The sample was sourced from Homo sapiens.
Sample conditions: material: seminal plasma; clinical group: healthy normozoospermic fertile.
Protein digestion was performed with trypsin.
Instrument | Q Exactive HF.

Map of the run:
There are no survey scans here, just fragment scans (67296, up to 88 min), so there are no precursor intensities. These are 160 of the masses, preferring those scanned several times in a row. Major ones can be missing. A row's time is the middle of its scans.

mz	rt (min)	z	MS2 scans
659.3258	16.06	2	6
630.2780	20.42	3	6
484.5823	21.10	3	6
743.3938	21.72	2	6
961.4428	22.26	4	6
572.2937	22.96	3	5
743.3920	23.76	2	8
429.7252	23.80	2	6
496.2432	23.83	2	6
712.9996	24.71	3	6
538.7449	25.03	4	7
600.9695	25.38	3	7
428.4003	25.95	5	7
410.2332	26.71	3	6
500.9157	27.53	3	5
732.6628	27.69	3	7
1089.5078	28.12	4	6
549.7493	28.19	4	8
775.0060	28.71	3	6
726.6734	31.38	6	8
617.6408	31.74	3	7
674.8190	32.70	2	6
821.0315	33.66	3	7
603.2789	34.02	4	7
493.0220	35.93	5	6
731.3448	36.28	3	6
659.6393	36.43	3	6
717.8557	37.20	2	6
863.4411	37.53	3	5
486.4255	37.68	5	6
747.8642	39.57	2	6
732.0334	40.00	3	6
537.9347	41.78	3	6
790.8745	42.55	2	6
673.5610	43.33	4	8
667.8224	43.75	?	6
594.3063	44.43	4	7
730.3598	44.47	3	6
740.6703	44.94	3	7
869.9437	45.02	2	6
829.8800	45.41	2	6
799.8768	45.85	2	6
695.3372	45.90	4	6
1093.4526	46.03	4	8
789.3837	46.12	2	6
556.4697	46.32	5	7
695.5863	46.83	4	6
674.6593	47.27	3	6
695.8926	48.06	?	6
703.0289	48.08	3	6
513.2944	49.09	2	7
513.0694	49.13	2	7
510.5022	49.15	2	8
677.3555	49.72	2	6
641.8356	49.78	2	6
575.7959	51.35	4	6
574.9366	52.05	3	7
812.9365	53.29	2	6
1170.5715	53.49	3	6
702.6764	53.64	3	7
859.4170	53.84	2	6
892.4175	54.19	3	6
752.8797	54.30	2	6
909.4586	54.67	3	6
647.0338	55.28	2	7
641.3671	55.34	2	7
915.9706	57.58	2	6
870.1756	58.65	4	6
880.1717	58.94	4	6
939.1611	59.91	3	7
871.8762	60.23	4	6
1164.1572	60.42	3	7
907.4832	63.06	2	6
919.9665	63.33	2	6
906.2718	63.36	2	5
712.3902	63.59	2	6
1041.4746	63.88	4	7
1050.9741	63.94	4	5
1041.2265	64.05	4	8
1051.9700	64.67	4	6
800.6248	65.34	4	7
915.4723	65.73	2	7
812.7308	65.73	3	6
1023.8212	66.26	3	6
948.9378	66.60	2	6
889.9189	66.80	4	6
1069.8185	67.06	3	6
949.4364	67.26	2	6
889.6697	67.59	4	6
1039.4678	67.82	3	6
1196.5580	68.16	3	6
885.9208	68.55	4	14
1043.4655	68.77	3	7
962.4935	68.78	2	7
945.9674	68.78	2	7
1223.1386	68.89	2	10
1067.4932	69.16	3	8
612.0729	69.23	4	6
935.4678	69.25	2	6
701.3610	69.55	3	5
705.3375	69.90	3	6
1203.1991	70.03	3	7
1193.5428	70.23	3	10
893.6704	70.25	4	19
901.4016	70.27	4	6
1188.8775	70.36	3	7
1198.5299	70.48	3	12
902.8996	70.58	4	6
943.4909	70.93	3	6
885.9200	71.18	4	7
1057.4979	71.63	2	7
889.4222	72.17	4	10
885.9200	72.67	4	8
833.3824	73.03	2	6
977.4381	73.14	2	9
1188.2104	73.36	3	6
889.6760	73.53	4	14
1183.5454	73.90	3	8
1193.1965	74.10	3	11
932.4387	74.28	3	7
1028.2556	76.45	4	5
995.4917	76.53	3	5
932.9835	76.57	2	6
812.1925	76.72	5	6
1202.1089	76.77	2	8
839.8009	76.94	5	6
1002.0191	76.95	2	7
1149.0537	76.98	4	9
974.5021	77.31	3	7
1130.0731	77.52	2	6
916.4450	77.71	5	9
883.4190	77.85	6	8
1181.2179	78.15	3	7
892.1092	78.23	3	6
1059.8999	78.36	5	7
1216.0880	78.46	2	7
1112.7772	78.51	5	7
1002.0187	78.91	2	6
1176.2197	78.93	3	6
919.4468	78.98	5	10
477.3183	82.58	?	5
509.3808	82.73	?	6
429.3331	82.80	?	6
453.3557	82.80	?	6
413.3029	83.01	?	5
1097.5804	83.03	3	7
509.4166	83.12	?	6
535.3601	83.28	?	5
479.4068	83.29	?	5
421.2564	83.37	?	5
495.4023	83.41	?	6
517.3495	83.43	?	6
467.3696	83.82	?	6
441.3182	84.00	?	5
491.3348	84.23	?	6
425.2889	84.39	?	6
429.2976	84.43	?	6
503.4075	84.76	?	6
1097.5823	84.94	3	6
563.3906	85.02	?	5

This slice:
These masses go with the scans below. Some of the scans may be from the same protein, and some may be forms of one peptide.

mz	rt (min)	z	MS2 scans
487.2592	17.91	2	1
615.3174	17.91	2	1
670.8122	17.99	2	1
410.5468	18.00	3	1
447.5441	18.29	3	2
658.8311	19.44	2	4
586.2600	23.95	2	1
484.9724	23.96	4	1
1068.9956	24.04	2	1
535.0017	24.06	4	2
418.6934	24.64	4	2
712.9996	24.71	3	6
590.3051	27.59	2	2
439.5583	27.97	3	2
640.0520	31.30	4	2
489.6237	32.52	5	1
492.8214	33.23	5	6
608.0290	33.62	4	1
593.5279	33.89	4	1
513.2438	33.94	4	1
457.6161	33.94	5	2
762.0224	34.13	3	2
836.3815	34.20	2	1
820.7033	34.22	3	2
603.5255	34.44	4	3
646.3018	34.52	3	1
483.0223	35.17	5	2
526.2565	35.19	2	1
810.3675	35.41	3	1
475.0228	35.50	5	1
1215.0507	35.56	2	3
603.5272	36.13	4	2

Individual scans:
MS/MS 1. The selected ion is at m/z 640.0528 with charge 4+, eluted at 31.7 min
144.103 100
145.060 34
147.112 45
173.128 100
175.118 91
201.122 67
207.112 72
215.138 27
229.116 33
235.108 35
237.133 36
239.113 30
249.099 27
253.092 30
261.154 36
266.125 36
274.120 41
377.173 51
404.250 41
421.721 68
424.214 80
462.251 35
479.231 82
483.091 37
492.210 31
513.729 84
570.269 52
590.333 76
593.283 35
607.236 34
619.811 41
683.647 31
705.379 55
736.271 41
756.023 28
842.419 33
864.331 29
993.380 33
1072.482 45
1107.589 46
Annotated peaks:
mz,ion
147.11,y1 +K
590.33,y4 +WTR
705.38,y5 +D
842.42,y6 +H
421.72,y6^2+
479.23,y7^2+ +D
1072.48,y8 +N(deam)
593.28,y9^2+ +I
756.02,y18^3+
145.06,b2 +GS
274.12,b3-H2O
Top hit: GSFSIQHTYHVDIN(deam)DHDWTRK
Match confidence: 0.90
From: Semenogelin-2 (SEMG2, Q02383)

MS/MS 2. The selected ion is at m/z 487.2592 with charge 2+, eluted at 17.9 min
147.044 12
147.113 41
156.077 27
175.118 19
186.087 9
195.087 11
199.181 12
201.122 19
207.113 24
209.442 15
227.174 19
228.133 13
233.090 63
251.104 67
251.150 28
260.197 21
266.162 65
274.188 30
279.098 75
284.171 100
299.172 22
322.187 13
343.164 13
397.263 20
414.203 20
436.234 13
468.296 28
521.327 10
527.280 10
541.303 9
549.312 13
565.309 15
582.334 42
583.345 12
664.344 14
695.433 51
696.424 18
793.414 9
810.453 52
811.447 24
Annotated peaks:
mz,ion
147.11,y1 +K
284.17,y2 +H
397.26,y3 +L
468.30,y4 +A
582.33,y5 +N
695.43,y6 +L
810.45,y7 +D
279.10,b2 +YD
414.20,b7^2+
266.16,y2-H2O
565.31,y5-NH3
793.41,y7-NH3
251.10,a2
186.09,int NA
228.13,int LN
251.15,int LH
299.17,int LNA
322.19,int ALH
Top hit: YDLNALHK
Match confidence: 0.99
From: Semenogelin-2 (SEMG2, Q02383) (or a close relative)

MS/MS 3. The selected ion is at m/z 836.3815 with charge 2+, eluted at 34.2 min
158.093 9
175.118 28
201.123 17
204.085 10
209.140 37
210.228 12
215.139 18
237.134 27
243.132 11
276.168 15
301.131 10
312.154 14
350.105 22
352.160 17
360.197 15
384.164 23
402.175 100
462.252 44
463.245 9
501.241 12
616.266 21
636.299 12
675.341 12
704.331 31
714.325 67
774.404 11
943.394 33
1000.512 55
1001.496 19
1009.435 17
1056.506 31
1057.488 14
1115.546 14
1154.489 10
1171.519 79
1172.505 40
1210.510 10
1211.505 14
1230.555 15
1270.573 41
Annotated peaks:
mz,ion
175.12,y1 +R
276.17,y2 +T
462.25,y3 +W
714.33,y5 +HD
943.39,y7 +ND
1056.51,y8 +I
1171.52,y9 +D
1270.57,y10 +V
704.33,y11^2+ +H
402.18,b3 +TYH
501.24,b4 +V
616.27,b5 +D
1210.51,b10
158.09,y1-NH3
1154.49,y9-NH3
384.16,b3-H2O
209.14,int HV-CO
237.13,int HV
301.13,int YH
352.16,int HVD
1211.51,b10 iso1
Top hit: TYHVDINDHDWTR
Match confidence: 0.99
From: Semenogelin-2 (SEMG2, Q02383)

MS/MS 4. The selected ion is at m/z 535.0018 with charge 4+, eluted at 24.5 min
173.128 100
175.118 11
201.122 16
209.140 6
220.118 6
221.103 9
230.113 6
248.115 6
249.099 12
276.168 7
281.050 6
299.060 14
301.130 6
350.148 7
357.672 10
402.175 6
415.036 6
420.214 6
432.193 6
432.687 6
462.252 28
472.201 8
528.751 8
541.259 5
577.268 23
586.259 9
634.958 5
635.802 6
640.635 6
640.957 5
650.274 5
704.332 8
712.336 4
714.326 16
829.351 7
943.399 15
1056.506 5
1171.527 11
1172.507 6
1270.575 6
Compared with scan 3, the neutral mass is about 465.23 Da heavier. Recurring here: scan 3's y2, y3, y5, y7, y8, y9, y10 and y11^2+.
Annotated peaks:
mz,ion
175.12,y1 +R
276.17,y2 +T
462.25,y3 +W
577.27,y4 +D
714.33,y5 +H
357.67,y5^2+
829.35,y6 +D
943.40,y7 +N
472.20,y7^2+
1056.51,y8 +I
528.75,y8^2+
1171.53,y9 +D
586.26,y9^2+
1270.58,y10 +V
635.80,y10^2+
704.33,y11^2+ +H
201.12,b2 +SI
541.26,b9^2+
712.34,b12^2+ +IND
173.13,a2
301.13,int YH
402.18,int HTY
Top hit: SIQHTYHVDINDHDWTR
Match confidence: 0.99
From: Semenogelin-2 (SEMG2, Q02383)

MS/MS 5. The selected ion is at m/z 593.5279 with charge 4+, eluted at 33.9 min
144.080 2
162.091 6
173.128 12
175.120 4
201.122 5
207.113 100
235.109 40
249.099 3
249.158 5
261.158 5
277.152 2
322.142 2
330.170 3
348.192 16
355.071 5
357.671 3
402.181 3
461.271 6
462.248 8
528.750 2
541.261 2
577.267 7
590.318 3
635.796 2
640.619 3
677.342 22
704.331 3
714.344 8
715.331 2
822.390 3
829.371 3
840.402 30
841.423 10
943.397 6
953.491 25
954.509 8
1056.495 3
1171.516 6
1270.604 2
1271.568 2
Compared with scan 4, the neutral mass is about 234.10 Da heavier. The peaks in common include that scan's y4, y5^2+, y7, y8, y8^2+, y9, y10^2+ and y11^2+.
Annotated peaks:
mz,ion
175.12,y1 +R
462.25,y3 +WT
577.27,y4 +D
714.34,y5 +H
357.67,y5^2+
829.37,y6 +D
943.40,y7 +N
1056.50,y8 +I
528.75,y8^2+
1171.52,y9 +D
1270.60,y10 +V
635.80,y10^2+
704.33,y11^2+ +H
235.11,b2 +SF
322.14,b3 +S
207.11,a2
173.13,int SI-CO
201.12,int SI
348.19,int FSI
402.18,int HTY
Top hit: SFSIQHTYHVDINDHDWTR
Match confidence: 0.99
From: Semenogelin-2 (SEMG2, Q02383)

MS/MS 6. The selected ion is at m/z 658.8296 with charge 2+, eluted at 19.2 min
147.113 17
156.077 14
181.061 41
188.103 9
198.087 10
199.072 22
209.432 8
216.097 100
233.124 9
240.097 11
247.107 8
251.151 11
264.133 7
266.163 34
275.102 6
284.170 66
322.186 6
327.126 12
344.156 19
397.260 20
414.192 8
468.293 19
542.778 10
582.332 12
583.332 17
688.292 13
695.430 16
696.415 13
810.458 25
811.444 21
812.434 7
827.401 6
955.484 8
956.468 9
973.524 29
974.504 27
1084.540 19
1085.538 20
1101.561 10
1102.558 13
Relative to scan 2, this peptide measures about 343.14 Da heavier. Shared peaks include scan 2's y1, y2, y3, y4, y5, y6 and y7.
Annotated peaks:
mz,ion
147.11,y1 +K
284.17,y2 +H
397.26,y3 +L
468.29,y4 +A
582.33,y5 +N
695.43,y6 +L
810.46,y7 +D
973.52,y8 +Y
1101.56,y9 +Q
216.10,b2 +SQ
344.16,b3 +Q
266.16,y2-H2O
955.48,y8-H2O
956.47,y8-NH3
1084.54,y9-NH3
542.78,y9-NH3^2+
198.09,b2-H2O
199.07,b2-NH3
327.13,b3-NH3
188.10,a2
251.15,int LH
322.19,int ALH
1085.54,y9-NH3 iso1
1102.56,y9 iso1
Top hit: SQQYDLNALHK
Match confidence: 0.90
From: Semenogelin-2 (SEMG2, Q02383) (or a close relative)

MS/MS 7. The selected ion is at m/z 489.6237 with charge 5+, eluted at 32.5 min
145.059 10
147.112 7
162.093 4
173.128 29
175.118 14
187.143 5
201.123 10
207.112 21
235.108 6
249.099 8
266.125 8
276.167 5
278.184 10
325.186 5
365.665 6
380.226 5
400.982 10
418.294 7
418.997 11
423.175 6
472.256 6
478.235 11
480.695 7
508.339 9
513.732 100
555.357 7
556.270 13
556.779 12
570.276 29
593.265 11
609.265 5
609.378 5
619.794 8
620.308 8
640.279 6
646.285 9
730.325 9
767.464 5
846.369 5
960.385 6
Annotated peaks:
mz,ion
175.12,y1 +R
276.17,y2 +T
478.24,y3 +W(ox)
593.27,y4 +D
730.33,y5 +H
365.67,y5^2+
423.18,y6^2+ +D
145.06,b2 +GS
620.31,b6
Top hit: GSFSIQHTYHVDINDHDW(ox)TR
Match confidence: 0.40
From: Semenogelin-2 (SEMG2, Q02383), if the peptide is right

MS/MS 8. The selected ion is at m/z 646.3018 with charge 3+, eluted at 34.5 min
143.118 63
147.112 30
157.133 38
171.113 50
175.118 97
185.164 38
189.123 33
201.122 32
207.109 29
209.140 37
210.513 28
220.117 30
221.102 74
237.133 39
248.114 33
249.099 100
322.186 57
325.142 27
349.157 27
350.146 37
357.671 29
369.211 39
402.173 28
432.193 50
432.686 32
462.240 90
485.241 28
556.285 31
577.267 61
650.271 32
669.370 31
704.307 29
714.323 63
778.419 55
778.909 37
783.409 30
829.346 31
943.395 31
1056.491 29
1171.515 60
Against scan 4, the neutral mass is about 200.09 Da lighter. The peaks in common include that scan's y3, y4, y5, y5^2+, y6, y7, y8 and y9.
Annotated peaks:
mz,ion
175.12,y1 +R
462.24,y3 +WT
577.27,y4 +D
714.32,y5 +H
357.67,y5^2+
829.35,y6 +D
943.40,y7 +N
1056.49,y8 +I
1171.52,y9 +D
704.31,y11^2+ +HV
248.11,b2-H2O
249.10,b2-NH3
349.16,b3-H2O
350.15,b3-NH3
650.27,b5-NH3
325.14,b5-H2O^2+
432.19,b7-H2O^2+
432.69,b7-NH3^2+
209.14,int HV-CO
237.13,int HV
402.17,int HTY
Top hit: QHTYHVDINDHDWTR
Match confidence: 0.90
From: Semenogelin-2 (SEMG2, Q02383)

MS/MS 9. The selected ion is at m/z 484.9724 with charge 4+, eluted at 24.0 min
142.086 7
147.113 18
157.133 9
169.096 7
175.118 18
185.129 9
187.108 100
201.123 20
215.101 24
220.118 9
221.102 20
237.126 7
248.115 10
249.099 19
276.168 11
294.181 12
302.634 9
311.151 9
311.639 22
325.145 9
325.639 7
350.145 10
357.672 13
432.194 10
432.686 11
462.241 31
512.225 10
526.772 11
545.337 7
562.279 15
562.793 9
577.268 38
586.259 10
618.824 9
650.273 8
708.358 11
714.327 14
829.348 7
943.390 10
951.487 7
The same neutral mass as scan 8, at another charge, but 11 min earlier. Shared peaks include scan 8's y1, y3, y4, y5, y5^2+, y6 and y7.
Annotated peaks:
mz,ion
175.12,y1 +R
276.17,y2 +T
462.24,y3 +W
577.27,y4 +D
714.33,y5 +H
357.67,y5^2+
829.35,y6 +D
943.39,y7 +N
586.26,y9^2+ +DI
248.12,b2-H2O
249.10,b2-NH3
350.15,b3-NH3
512.23,b4-H2O
650.27,b5-NH3
325.15,b5-H2O^2+
325.64,b5-NH3^2+
432.19,b7-H2O^2+
432.69,b7-NH3^2+
187.11,int VD-CO
215.10,int VD
Top hit: QHTYHVDINDHDWTR
Match confidence: 0.99
From: Semenogelin-2 (SEMG2, Q02383)

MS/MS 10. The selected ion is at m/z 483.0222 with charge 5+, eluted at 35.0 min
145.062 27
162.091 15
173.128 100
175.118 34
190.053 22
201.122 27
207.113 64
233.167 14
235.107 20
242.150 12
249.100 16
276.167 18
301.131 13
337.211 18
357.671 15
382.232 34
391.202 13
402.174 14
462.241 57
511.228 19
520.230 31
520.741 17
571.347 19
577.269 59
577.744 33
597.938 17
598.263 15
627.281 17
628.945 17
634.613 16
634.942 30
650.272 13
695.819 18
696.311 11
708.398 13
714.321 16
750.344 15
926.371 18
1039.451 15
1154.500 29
Against scan 5, the neutral mass is about 39.99 Da heavier. Shared peaks include that scan's y1, y3, y4 and y5^2+.
Annotated peaks:
mz,ion
175.12,y1 +R
276.17,y2 +T
462.24,y3 +W
577.27,y4 +D
714.32,y5 +H
357.67,y5^2+
926.37,y7 +N(-nh3)D
1039.45,y8 +I
520.23,y8^2+
1154.50,y9 +D
577.74,y9^2+
627.28,y10^2+ +V
695.82,y11^2+ +H
597.94,y14^3+ +HTY
145.06,b2 +GS
696.31,y5-H2O
511.23,y8-H2O^2+
173.13,int SI-CO
201.12,int SI
207.11,int SF-CO
235.11,int SF
242.15,int IQ
301.13,int YH
402.17,int HTY
Top hit: GSFSIQHTYHVDIN(-nh3)DHDWTR
Match confidence: 0.75
From: Semenogelin-2 (SEMG2, Q02383), if the peptide is right

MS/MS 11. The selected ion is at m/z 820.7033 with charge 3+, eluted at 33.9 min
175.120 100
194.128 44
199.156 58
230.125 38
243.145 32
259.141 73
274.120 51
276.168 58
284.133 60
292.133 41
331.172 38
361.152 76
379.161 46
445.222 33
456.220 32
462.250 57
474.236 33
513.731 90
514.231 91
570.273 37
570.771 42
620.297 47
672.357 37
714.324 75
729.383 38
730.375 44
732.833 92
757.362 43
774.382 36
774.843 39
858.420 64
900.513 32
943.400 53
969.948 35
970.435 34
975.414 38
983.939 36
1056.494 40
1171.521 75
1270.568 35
Annotated peaks: no assignments
Top hit: unknown

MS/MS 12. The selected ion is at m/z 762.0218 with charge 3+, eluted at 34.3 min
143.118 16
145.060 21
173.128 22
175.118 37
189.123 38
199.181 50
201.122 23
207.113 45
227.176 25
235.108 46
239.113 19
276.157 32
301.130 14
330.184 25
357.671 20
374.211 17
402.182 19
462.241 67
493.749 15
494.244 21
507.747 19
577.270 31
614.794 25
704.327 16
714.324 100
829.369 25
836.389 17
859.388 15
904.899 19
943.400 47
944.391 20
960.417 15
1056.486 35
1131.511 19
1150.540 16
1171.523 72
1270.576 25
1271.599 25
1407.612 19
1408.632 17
Compared with scan 5, this peptide measures about 87.04 Da lighter. Shared peaks include that scan's y4, y5^2+, y6, y7, y8, y9, y10 and y11^2+. Moved by the same mass: scan 5's b3 to 235.11 (b2 here).
Annotated peaks:
mz,ion
175.12,y1 +R
462.24,y3 +WT
577.27,y4 +D
714.32,y5 +H
357.67,y5^2+
829.37,y6 +D
943.40,y7 +N
1056.49,y8 +I
1171.52,y9 +D
1270.58,y10 +V
704.33,y11^2+ +H
836.39,y13^2+ +TY
904.90,y14^2+ +H
235.11,b2 +FS
507.75,b8^2+
614.79,b10^2+ +VD
960.42,y15-NH3^2+
330.18,b3-H2O
207.11,a2
173.13,int SI-CO
201.12,int SI
239.11,int HT
301.13,int YH
Top hit: FSIQHTYHVDINDHDWTR
Match confidence: 0.99
From: Semenogelin-2 (SEMG2, Q02383)

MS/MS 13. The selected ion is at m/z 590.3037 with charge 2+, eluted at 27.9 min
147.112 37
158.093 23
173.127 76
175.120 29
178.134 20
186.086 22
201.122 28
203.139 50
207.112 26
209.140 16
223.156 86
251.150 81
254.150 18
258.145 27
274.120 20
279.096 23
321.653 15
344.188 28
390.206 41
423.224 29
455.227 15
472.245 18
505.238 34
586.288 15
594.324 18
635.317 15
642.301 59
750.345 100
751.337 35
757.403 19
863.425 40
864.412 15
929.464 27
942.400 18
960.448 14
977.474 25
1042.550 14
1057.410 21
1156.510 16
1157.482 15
Annotated peaks:
mz,ion
203.14,y2 +AL
344.19,b3 +KSQ
472.25,b4 +Q
635.32,b5 +Y
750.35,b6 +D
863.43,b7 +L
977.47,b8 +N
455.23,b4-NH3
960.45,b8-NH3
Top hit: KSQQYDLNAL
Match confidence: 0.99
From: Semenogelin-2 (SEMG2, Q02383) (or a close relative)

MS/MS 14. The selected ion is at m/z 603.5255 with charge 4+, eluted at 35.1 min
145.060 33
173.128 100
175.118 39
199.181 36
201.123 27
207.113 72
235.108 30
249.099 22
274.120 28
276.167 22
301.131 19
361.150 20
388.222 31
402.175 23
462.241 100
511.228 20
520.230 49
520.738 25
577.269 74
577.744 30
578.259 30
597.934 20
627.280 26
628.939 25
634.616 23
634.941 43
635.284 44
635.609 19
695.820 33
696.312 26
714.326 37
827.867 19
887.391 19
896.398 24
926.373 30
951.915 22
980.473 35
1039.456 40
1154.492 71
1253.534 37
Compared with scan 5, this peptide measures about 39.99 Da heavier. The peaks in common include scan 5's y1, y3 and y4.
Annotated peaks:
mz,ion
175.12,y1 +R
276.17,y2 +T
462.24,y3 +W
577.27,y4 +D
714.33,y5 +H
926.37,y7 +N(-nh3)D
1039.46,y8 +I
520.23,y8^2+
1154.49,y9 +D
577.74,y9^2+
1253.53,y10 +V
627.28,y10^2+
695.82,y11^2+ +H
827.87,y13^2+ +TY
896.40,y14^2+ +H
597.93,y14^3+
145.06,b2 +GS
696.31,y5-H2O
511.23,y8-H2O^2+
887.39,y14-H2O^2+
951.92,y15-NH3^2+
274.12,b3-H2O
361.15,b4-H2O
173.13,int SI-CO
201.12,int SI
207.11,int SF-CO
235.11,int SF
301.13,int YH
402.18,int HTY
Top hit: GSFSIQHTYHVDIN(-nh3)DHDWTR
Match confidence: 0.75
From: Semenogelin-2 (SEMG2, Q02383), if the peptide is right

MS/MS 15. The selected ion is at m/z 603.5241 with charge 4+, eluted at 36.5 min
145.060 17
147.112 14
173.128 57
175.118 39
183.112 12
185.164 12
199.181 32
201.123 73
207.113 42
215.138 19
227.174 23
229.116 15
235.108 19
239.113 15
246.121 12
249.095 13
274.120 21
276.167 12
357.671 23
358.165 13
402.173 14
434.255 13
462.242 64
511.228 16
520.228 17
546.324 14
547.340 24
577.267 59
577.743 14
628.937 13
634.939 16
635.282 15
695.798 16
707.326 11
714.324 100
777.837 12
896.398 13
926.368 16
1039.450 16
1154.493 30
Relative to scan 5, the neutral mass is about 39.98 Da heavier. Shared peaks include scan 5's y1, y3, y4 and y5^2+.
Annotated peaks:
mz,ion
175.12,y1 +R
276.17,y2 +T
462.24,y3 +W
577.27,y4 +D
714.32,y5 +H
357.67,y5^2+
926.37,y7 +N(-nh3)D
1039.45,y8 +I
520.23,y8^2+
1154.49,y9 +D
577.74,y9^2+
695.80,y11^2+ +HV
896.40,y14^2+ +HTY
707.33,y17^3+ +SIQ
145.06,b2 +GS
511.23,y8-H2O^2+
274.12,b3-H2O
173.13,int SI-CO
183.11,int SI-H2O
201.12,int SI
207.11,int SF-CO
229.12,int DI
235.11,int SF
239.11,int HT
402.17,int HTY
Top hit: GSFSIQHTYHVDIN(-nh3)DHDWTR
Match confidence: 0.75
From: Semenogelin-2 (SEMG2, Q02383), if the peptide is right

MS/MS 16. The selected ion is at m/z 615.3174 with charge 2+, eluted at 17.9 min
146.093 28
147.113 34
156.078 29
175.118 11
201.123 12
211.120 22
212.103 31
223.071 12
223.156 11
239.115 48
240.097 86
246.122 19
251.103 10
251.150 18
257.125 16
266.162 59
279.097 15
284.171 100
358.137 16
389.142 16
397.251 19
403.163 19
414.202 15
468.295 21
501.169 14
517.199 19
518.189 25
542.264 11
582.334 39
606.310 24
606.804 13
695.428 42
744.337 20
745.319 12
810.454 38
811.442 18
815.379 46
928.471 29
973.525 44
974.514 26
Against scan 6, this peptide measures about 87.02 Da lighter. Shared peaks include scan 6's y1, y2, y3, y4, y5, y6, y7 and y8. Moved by the same mass: scan 6's b3 to 257.13 (b2 here).
Annotated peaks:
mz,ion
147.11,y1 +K
284.17,y2 +H
397.25,y3 +L
468.30,y4 +A
582.33,y5 +N
695.43,y6 +L
810.45,y7 +D
973.53,y8 +Y
257.13,b2 +QQ
542.26,b9^2+
266.16,y2-H2O
239.12,b2-H2O
240.10,b2-NH3
403.16,b3-NH3
517.20,b4-H2O
518.19,b4-NH3
744.34,b6-H2O
745.32,b6-NH3
815.38,b7-H2O
606.31,precursor-H2O^2+
606.80,precursor-NH3^2+
223.16,int LH-CO
251.10,int YD-CO
251.15,int LH
279.10,int YD
Top hit: QQYDLNALHK
Match confidence: 0.99
From: Semenogelin-2 (SEMG2, Q02383) (or a close relative)

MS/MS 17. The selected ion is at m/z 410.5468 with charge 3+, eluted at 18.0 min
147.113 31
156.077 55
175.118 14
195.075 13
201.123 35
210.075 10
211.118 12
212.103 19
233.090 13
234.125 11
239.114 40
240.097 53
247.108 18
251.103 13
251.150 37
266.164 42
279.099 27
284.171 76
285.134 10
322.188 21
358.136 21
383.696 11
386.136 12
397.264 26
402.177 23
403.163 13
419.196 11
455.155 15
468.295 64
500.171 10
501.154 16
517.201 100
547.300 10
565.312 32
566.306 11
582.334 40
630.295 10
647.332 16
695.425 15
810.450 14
Same neutral mass as scan 16, in a different charge state and at about the same time. Shared peaks include that scan's y1, y2, y4, y5, y6 and y7.
Annotated peaks:
mz,ion
147.11,y1 +K
284.17,y2 +H
468.30,y4 +AL
582.33,y5 +N
695.43,y6 +L
810.45,y7 +D
266.16,y2-H2O
565.31,y5-NH3
239.11,b2-H2O
240.10,b2-NH3
402.18,b3-H2O
403.16,b3-NH3
517.20,b4-H2O
630.30,b5-H2O
251.10,int YD-CO
251.15,int LH
279.10,int YD
322.19,int ALH
Top hit: QQYDLNALHK
Match confidence: 0.99
From: Semenogelin-2 (SEMG2, Q02383) (or a close relative)

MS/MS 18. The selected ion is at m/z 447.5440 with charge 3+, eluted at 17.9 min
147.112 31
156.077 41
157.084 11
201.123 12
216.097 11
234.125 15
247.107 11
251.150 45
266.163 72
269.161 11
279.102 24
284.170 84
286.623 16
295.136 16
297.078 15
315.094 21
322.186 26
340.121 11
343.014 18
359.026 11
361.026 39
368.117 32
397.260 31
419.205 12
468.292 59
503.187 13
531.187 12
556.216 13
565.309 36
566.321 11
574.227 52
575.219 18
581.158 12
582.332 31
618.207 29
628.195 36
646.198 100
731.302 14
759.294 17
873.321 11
Annotated peaks: no assignments
Top hit: unassigned

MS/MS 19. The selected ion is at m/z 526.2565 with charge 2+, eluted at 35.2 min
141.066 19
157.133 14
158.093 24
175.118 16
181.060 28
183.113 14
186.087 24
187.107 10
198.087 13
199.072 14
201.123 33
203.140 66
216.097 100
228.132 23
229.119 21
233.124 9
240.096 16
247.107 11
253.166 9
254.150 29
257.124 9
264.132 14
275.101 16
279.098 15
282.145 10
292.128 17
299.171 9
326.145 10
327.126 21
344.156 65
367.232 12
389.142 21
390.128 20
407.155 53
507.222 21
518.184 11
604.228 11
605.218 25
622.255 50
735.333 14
Against scan 13, this peptide measures about 128.09 Da lighter. Recurring here: scan 13's y2. Moved by the same mass: that scan's b3 to 216.10 (b2 here), b4 to 344.16 (b3 here), b5 to 507.22 (b4 here), b6 to 622.26 (b5 here), b7 to 735.33 (b6 here).
Annotated peaks:
mz,ion
203.14,y2 +AL
216.10,b2 +SQ
344.16,b3 +Q
507.22,b4 +Y
622.26,b5 +D
735.33,b6 +L
299.17,y3-H2O
198.09,b2-H2O
199.07,b2-NH3
326.15,b3-H2O
327.13,b3-NH3
604.23,b5-H2O
605.22,b5-NH3
158.09,int NA-CO
186.09,int NA
201.12,int DL-CO
229.12,int DL
257.12,int QQ
279.10,int YD
292.13,int QY
407.16,int QYD
Top hit: SQQYDLNAL
Match confidence: 0.99
From: Semenogelin-2 (SEMG2, Q02383) (or a close relative)

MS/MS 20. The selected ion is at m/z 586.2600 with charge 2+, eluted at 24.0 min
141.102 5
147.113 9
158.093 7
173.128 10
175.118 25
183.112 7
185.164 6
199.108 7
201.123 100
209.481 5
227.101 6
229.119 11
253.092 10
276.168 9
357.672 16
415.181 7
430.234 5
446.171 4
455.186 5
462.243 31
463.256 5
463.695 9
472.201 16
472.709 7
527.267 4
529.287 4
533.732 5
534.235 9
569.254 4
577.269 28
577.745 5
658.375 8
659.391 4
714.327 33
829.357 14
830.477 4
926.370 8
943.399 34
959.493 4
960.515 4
Against scan 3, the neutral mass is about 500.24 Da lighter. The peaks in common include that scan's y1, y2, y3, y5 and y7.
Annotated peaks:
mz,ion
175.12,y1 +R
276.17,y2 +T
462.24,y3 +W
577.27,y4 +D
714.33,y5 +H
357.67,y5^2+
829.36,y6 +D
415.18,y6^2+
943.40,y7 +N
472.20,y7^2+
229.12,b2 +DI
158.09,y1-NH3
926.37,y7-NH3
463.70,y7-NH3^2+
201.12,a2
577.75,precursor-NH3^2+
253.09,int DH
Top hit: DINDHDWTR
Match confidence: 0.99
From: Semenogelin-2 (SEMG2, Q02383)

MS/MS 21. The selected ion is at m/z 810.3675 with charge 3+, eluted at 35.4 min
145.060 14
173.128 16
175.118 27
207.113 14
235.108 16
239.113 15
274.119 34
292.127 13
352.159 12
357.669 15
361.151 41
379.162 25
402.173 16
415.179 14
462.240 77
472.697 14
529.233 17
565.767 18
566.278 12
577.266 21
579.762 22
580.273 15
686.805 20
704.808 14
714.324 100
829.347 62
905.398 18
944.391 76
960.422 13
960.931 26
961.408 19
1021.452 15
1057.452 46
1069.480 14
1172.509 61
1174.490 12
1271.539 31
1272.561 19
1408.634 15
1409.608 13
Compared with scan 1, this peptide measures about 128.10 Da lighter. The peaks in common include that scan's b2. Shifted by that mass, divided by the ion's charge: that scan's y4 to 462.24 (y3 here), y5 to 577.27 (y4 here), y6 to 714.32 (y5 here), y6^2+ to 357.67 (y5^2+ here), y7^2+ to 415.18 (y6^2+ here).
Annotated peaks:
mz,ion
175.12,y1 +R
462.24,y3 +WT
577.27,y4 +D
714.32,y5 +H
357.67,y5^2+
829.35,y6 +D
415.18,y6^2+
944.39,y7 +N(deam)
472.70,y7^2+
1057.45,y8 +I
529.23,y8^2+
1172.51,y9 +D
1271.54,y10 +V
1408.63,y11 +H
704.81,y11^2+
905.40,y14^2+ +HTY
1069.48,y17^2+ +SIQ
145.06,b2 +GS
292.13,b3 +F
379.16,b4 +S
1021.45,b9
579.76,b10^2+ +H
686.81,b12^2+ +VD
960.42,y15-H2O^2+
960.93,y15-NH3^2+
274.12,b3-H2O
361.15,b4-H2O
207.11,int SF-CO
235.11,int SF
239.11,int HT
352.16,int HVD
402.17,int HTY
Top hit: GSFSIQHTYHVDIN(deam)DHDWTR
Match confidence: 0.99
From: Semenogelin-2 (SEMG2, Q02383)

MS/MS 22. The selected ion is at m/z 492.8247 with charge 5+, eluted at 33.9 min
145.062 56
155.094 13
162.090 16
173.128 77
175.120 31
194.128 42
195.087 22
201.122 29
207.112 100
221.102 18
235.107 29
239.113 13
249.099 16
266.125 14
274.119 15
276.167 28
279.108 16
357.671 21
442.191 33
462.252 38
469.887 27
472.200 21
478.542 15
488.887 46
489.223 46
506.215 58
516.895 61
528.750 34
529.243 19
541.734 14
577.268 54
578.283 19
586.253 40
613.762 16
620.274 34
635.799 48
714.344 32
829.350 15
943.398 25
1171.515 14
Annotated peaks: no assignments
Top hit: unknown

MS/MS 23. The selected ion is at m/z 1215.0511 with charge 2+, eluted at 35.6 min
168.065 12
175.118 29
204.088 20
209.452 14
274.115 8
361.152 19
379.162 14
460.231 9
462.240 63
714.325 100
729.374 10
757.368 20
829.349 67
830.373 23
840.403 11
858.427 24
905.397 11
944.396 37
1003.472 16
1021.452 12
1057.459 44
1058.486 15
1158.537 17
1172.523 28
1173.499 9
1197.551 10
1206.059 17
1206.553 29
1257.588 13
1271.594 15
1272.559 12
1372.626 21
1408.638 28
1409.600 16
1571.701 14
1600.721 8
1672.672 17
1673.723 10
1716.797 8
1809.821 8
Same neutral mass as scan 21, at another charge and at about the same time. Shared peaks include that scan's y1, y3, y5, y6, y7, y8, y11 and y14^2+.
Annotated peaks:
mz,ion
175.12,y1 +R
462.24,y3 +WT
714.33,y5 +HD
829.35,y6 +D
944.40,y7 +N(deam)
1057.46,y8 +I
1408.64,y11 +HVD
1571.70,y12 +Y
1809.82,y14 +HT
905.40,y14^2+
379.16,b4
757.37,b7 +IQH
858.43,b8 +T
1158.54,b10 +YH
1257.59,b11 +V
1372.63,b12 +D
1600.72,b14 +IN(deam)
274.12,b3-H2O
361.15,b4-H2O
840.40,b8-H2O
1003.47,b9-H2O
1206.06,precursor-H2O^2+
1206.55,precursor-NH3^2+
Top hit: GSFSIQHTYHVDIN(deam)DHDWTR
Match confidence: 0.99
From: Semenogelin-2 (SEMG2, Q02383)

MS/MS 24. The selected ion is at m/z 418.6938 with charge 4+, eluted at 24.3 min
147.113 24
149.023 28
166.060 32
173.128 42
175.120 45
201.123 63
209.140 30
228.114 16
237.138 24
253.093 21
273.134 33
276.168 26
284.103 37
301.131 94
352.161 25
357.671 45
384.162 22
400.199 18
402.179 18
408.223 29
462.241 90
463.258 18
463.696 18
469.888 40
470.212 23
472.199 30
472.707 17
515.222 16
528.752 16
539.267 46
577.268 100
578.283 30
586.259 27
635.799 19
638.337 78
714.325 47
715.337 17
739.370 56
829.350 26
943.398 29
Same neutral mass as scan 3, in a different charge state, but 10 min earlier. The peaks in common include that scan's b3, y1, y2, y3, y5 and y7.
Annotated peaks:
mz,ion
175.12,y1 +R
276.17,y2 +T
462.24,y3 +W
577.27,y4 +D
714.33,y5 +H
357.67,y5^2+
829.35,y6 +D
943.40,y7 +N
472.20,y7^2+
528.75,y8^2+ +I
586.26,y9^2+ +D
635.80,y10^2+ +V
469.89,y11^3+ +H
402.18,b3 +TYH
463.70,y7-NH3^2+
384.16,b3-H2O
253.09,int DH
273.13,int YH-CO
301.13,int YH
352.16,int HVD
400.20,int YHV
515.22,int YHVD
Top hit: TYHVDINDHDWTR
Match confidence: 0.99
From: Semenogelin-2 (SEMG2, Q02383)

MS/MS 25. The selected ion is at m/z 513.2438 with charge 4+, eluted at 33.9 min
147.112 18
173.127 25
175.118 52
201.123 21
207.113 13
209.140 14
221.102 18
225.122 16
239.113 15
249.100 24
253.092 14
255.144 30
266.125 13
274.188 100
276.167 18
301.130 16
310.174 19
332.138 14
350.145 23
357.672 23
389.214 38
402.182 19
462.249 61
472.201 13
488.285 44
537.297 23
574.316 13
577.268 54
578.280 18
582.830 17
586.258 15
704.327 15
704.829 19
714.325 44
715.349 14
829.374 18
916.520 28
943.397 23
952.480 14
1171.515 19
Compared with scan 4, this peptide measures about 87.03 Da lighter. Shared peaks include scan 4's y4, y5, y5^2+, y7, y7^2+, y9, y9^2+ and y11^2+.
Annotated peaks:
mz,ion
175.12,y1 +R
276.17,y2 +T
462.25,y3 +W
577.27,y4 +D
714.33,y5 +H
357.67,y5^2+
829.37,y6 +D
943.40,y7 +N
472.20,y7^2+
1171.52,y9 +DI
586.26,y9^2+
704.33,y11^2+ +HV
225.12,b2-NH3
704.83,y11^2+ iso1
Top hit: IQHTYHVDINDHDWTR
Match confidence: 0.99
From: Semenogelin-2 (SEMG2, Q02383)

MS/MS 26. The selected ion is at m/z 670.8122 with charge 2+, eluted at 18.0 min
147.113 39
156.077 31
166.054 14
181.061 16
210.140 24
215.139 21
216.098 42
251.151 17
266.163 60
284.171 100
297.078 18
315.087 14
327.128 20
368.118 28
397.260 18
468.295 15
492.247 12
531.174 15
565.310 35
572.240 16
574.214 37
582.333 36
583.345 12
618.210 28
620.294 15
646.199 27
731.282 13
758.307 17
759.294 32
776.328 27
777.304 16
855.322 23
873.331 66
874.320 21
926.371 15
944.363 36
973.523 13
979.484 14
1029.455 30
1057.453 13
Annotated peaks: no assignments
Top hit: unidentified

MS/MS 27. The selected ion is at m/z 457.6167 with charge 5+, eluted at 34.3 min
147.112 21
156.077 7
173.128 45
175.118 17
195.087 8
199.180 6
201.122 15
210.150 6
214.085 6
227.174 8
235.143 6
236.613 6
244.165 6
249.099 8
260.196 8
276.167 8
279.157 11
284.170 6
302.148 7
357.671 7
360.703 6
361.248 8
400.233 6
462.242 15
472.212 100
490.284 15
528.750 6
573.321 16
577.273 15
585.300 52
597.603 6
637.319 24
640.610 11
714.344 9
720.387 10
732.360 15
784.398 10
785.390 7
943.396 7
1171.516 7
Same neutral mass as scan 12, at another charge and at about the same time. The peaks in common include that scan's y1, y3, y4, y5^2+, y7 and y9.
Annotated peaks:
mz,ion
175.12,y1 +R
276.17,y2 +T
462.24,y3 +W
577.27,y4 +D
357.67,y5^2+ +H
943.40,y7 +ND
472.21,y7^2+
528.75,y8^2+ +I
1171.52,y9 +D
714.34,b6
Top hit: FSIQHTYHVDINDHDWTR
Match confidence: 0.99
From: Semenogelin-2 (SEMG2, Q02383)

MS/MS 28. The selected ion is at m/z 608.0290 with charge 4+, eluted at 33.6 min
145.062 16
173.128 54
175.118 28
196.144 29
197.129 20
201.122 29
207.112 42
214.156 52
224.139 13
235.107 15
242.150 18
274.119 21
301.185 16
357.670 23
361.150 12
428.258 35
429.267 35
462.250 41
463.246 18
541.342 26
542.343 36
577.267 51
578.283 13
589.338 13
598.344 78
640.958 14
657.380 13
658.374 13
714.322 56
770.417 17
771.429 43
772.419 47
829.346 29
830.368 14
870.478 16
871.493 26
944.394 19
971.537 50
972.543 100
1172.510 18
The same neutral mass as scan 23, at another charge, but 2 min earlier. Shared peaks include that scan's y1, y3, y5, y6 and y7.
Annotated peaks:
mz,ion
175.12,y1 +R
462.25,y3 +WT
577.27,y4 +D
714.32,y5 +H
357.67,y5^2+
829.35,y6 +D
944.39,y7 +N(deam)
1172.51,y9 +DI
145.06,b2 +GS
274.12,b3-H2O
361.15,b4-H2O
Top hit: GSFSIQHTYHVDIN(deam)DHDWTR
Match confidence: 0.85
From: Semenogelin-2 (SEMG2, Q02383)

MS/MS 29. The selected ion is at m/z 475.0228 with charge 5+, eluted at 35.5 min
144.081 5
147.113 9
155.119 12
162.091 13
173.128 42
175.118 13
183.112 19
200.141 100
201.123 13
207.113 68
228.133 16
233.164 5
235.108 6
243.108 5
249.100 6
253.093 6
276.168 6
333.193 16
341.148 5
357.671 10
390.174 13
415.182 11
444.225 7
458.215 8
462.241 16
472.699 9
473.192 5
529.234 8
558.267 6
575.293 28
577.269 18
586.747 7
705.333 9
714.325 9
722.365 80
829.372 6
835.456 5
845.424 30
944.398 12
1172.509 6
The same neutral mass as scan 5, at another charge, but 2 min later. Recurring here: that scan's b2, y1, y3, y4, y5^2+ and y6.
Annotated peaks:
mz,ion
175.12,y1 +R
276.17,y2 +T
462.24,y3 +W
577.27,y4 +D
714.33,y5 +H
357.67,y5^2+
829.37,y6 +D
415.18,y6^2+
235.11,b2 +SF
207.11,a2
Top hit: SFSIQHTYHVDINDHDWTR
Match confidence: 0.90
From: Semenogelin-2 (SEMG2, Q02383)

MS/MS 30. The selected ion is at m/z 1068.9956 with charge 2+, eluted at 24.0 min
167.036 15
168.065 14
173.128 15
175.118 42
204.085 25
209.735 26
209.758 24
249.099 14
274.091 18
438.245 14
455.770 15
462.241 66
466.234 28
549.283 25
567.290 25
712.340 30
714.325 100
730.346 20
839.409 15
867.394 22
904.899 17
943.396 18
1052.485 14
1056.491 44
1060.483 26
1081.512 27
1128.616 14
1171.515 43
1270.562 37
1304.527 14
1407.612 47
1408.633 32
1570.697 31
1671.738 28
The same neutral mass as scan 4, at another charge and at about the same time. Recurring here: that scan's b12^2+, y1, y3, y5, y7, y8, y9 and y10.
Annotated peaks:
mz,ion
175.12,y1 +R
462.24,y3 +WT
714.33,y5 +HD
943.40,y7 +ND
1056.49,y8 +I
1171.52,y9 +D
1270.56,y10 +V
1407.61,y11 +H
1570.70,y12 +Y
1671.74,y13 +T
904.90,y14^2+ +H
466.23,b4
567.29,b5 +T
730.35,b6 +Y
867.39,b7 +H
1081.51,b9 +VD
712.34,b12^2+ +IND
549.28,b5-H2O
173.13,a2
438.25,a4
839.41,a7
1060.48,precursor-NH3^2+
Top hit: SIQHTYHVDINDHDWTR
Match confidence: 0.99
From: Semenogelin-2 (SEMG2, Q02383)

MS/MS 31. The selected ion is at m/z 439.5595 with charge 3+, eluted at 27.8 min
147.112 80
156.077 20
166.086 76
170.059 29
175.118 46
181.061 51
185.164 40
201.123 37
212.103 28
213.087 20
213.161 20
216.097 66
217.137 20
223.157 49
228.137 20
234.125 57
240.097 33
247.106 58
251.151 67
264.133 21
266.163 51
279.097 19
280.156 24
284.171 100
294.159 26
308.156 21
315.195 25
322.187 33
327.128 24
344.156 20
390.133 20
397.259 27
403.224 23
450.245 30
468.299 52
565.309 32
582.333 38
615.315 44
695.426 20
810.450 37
The same neutral mass as scan 6, at another charge, but 9 min later. Shared peaks include scan 6's b3, y1, y2, y3, y4, y5, y6 and y7.
Annotated peaks:
mz,ion
147.11,y1 +K
284.17,y2 +H
397.26,y3 +L
468.30,y4 +A
582.33,y5 +N
695.43,y6 +L
810.45,y7 +D
615.32,y10^2+ +QQY
216.10,b2 +SQ
344.16,b3 +Q
266.16,y2-H2O
565.31,y5-NH3
327.13,b3-NH3
322.19,int ALH
Top hit: SQQYDLNALHK
Match confidence: 0.99
From: Semenogelin-2 (SEMG2, Q02383) (or a close relative)

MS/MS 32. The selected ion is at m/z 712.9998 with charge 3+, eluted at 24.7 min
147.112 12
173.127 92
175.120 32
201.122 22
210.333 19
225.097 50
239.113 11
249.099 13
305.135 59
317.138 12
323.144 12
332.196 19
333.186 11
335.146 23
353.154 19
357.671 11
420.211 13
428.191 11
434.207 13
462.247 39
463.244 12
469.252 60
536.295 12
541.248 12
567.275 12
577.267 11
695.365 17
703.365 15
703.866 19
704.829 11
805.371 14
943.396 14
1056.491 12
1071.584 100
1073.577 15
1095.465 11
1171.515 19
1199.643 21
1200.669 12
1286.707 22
Same neutral mass as scan 4, at another charge and at about the same time. Recurring here: scan 4's b9^2+, y1, y3, y4, y5^2+, y7, y8 and y9.
Annotated peaks:
mz,ion
175.12,y1 +R
462.25,y3 +WT
577.27,y4 +D
357.67,y5^2+ +H
943.40,y7 +ND
1056.49,y8 +I
1171.52,y9 +D
201.12,b2 +SI
434.21,b7^2+
541.25,b9^2+ +VD
173.13,a2
Top hit: SIQHTYHVDINDHDWTR
Match confidence: 0.99
From: Semenogelin-2 (SEMG2, Q02383)

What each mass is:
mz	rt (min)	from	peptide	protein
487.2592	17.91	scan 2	YDLNALHK	SEMG2 (or a close relative)
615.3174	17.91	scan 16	QQYDLNALHK	SEMG2 (or a close relative)
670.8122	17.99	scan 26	no label	-
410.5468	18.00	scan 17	QQYDLNALHK	SEMG2 (or a close relative)
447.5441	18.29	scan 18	no label	-
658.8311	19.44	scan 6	SQQYDLNALHK	SEMG2 (or a close relative)
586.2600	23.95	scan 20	DINDHDWTR	SEMG2
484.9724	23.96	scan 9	QHTYHVDINDHDWTR	SEMG2
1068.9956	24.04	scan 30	SIQHTYHVDINDHDWTR	SEMG2
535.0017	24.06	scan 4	SIQHTYHVDINDHDWTR	SEMG2
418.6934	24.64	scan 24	TYHVDINDHDWTR	SEMG2
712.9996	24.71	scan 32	SIQHTYHVDINDHDWTR	SEMG2
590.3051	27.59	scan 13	KSQQYDLNAL	SEMG2 (or a close relative)
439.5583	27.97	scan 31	SQQYDLNALHK	SEMG2 (or a close relative)
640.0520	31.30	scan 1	GSFSIQHTYHVDIN(deam)DHDWTRK	SEMG2
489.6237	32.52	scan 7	GSFSIQHTYHVDINDHDW(ox)TR (only a guess)	SEMG2, if the peptide is right
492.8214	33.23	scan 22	no label	-
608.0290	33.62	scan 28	GSFSIQHTYHVDIN(deam)DHDWTR	SEMG2
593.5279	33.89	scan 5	SFSIQHTYHVDINDHDWTR	SEMG2
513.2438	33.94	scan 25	IQHTYHVDINDHDWTR	SEMG2
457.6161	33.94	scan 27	FSIQHTYHVDINDHDWTR	SEMG2
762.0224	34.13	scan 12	FSIQHTYHVDINDHDWTR	SEMG2
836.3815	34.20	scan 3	TYHVDINDHDWTR	SEMG2
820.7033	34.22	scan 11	no label	-
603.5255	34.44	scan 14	GSFSIQHTYHVDIN(-nh3)DHDWTR (uncertain)	SEMG2, if the peptide is right
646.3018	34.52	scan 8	QHTYHVDINDHDWTR	SEMG2
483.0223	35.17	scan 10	GSFSIQHTYHVDIN(-nh3)DHDWTR (uncertain)	SEMG2, if the peptide is right
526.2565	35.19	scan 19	SQQYDLNAL	SEMG2 (or a close relative)
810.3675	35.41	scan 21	GSFSIQHTYHVDIN(deam)DHDWTR	SEMG2
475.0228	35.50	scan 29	SFSIQHTYHVDINDHDWTR	SEMG2
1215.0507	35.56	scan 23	GSFSIQHTYHVDIN(deam)DHDWTR	SEMG2
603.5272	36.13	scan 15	GSFSIQHTYHVDIN(-nh3)DHDWTR (uncertain)	SEMG2, if the peptide is right

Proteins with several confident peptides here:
- Scans 1, 2, 3, 4, 5, 6, 8, 9, 12, 13, 16, 17, 19, 20, 21, 23, 24, 25, 27, 28, 29, 30, 31 and 32: 14 peptides of Semenogelin-2 (SEMG2, Q02383). These scans cover residues 61-92 of its 582 residues. 5 of the peptides could also come from a close relative. Scans 7, 10, 14 and 15 may belong here too.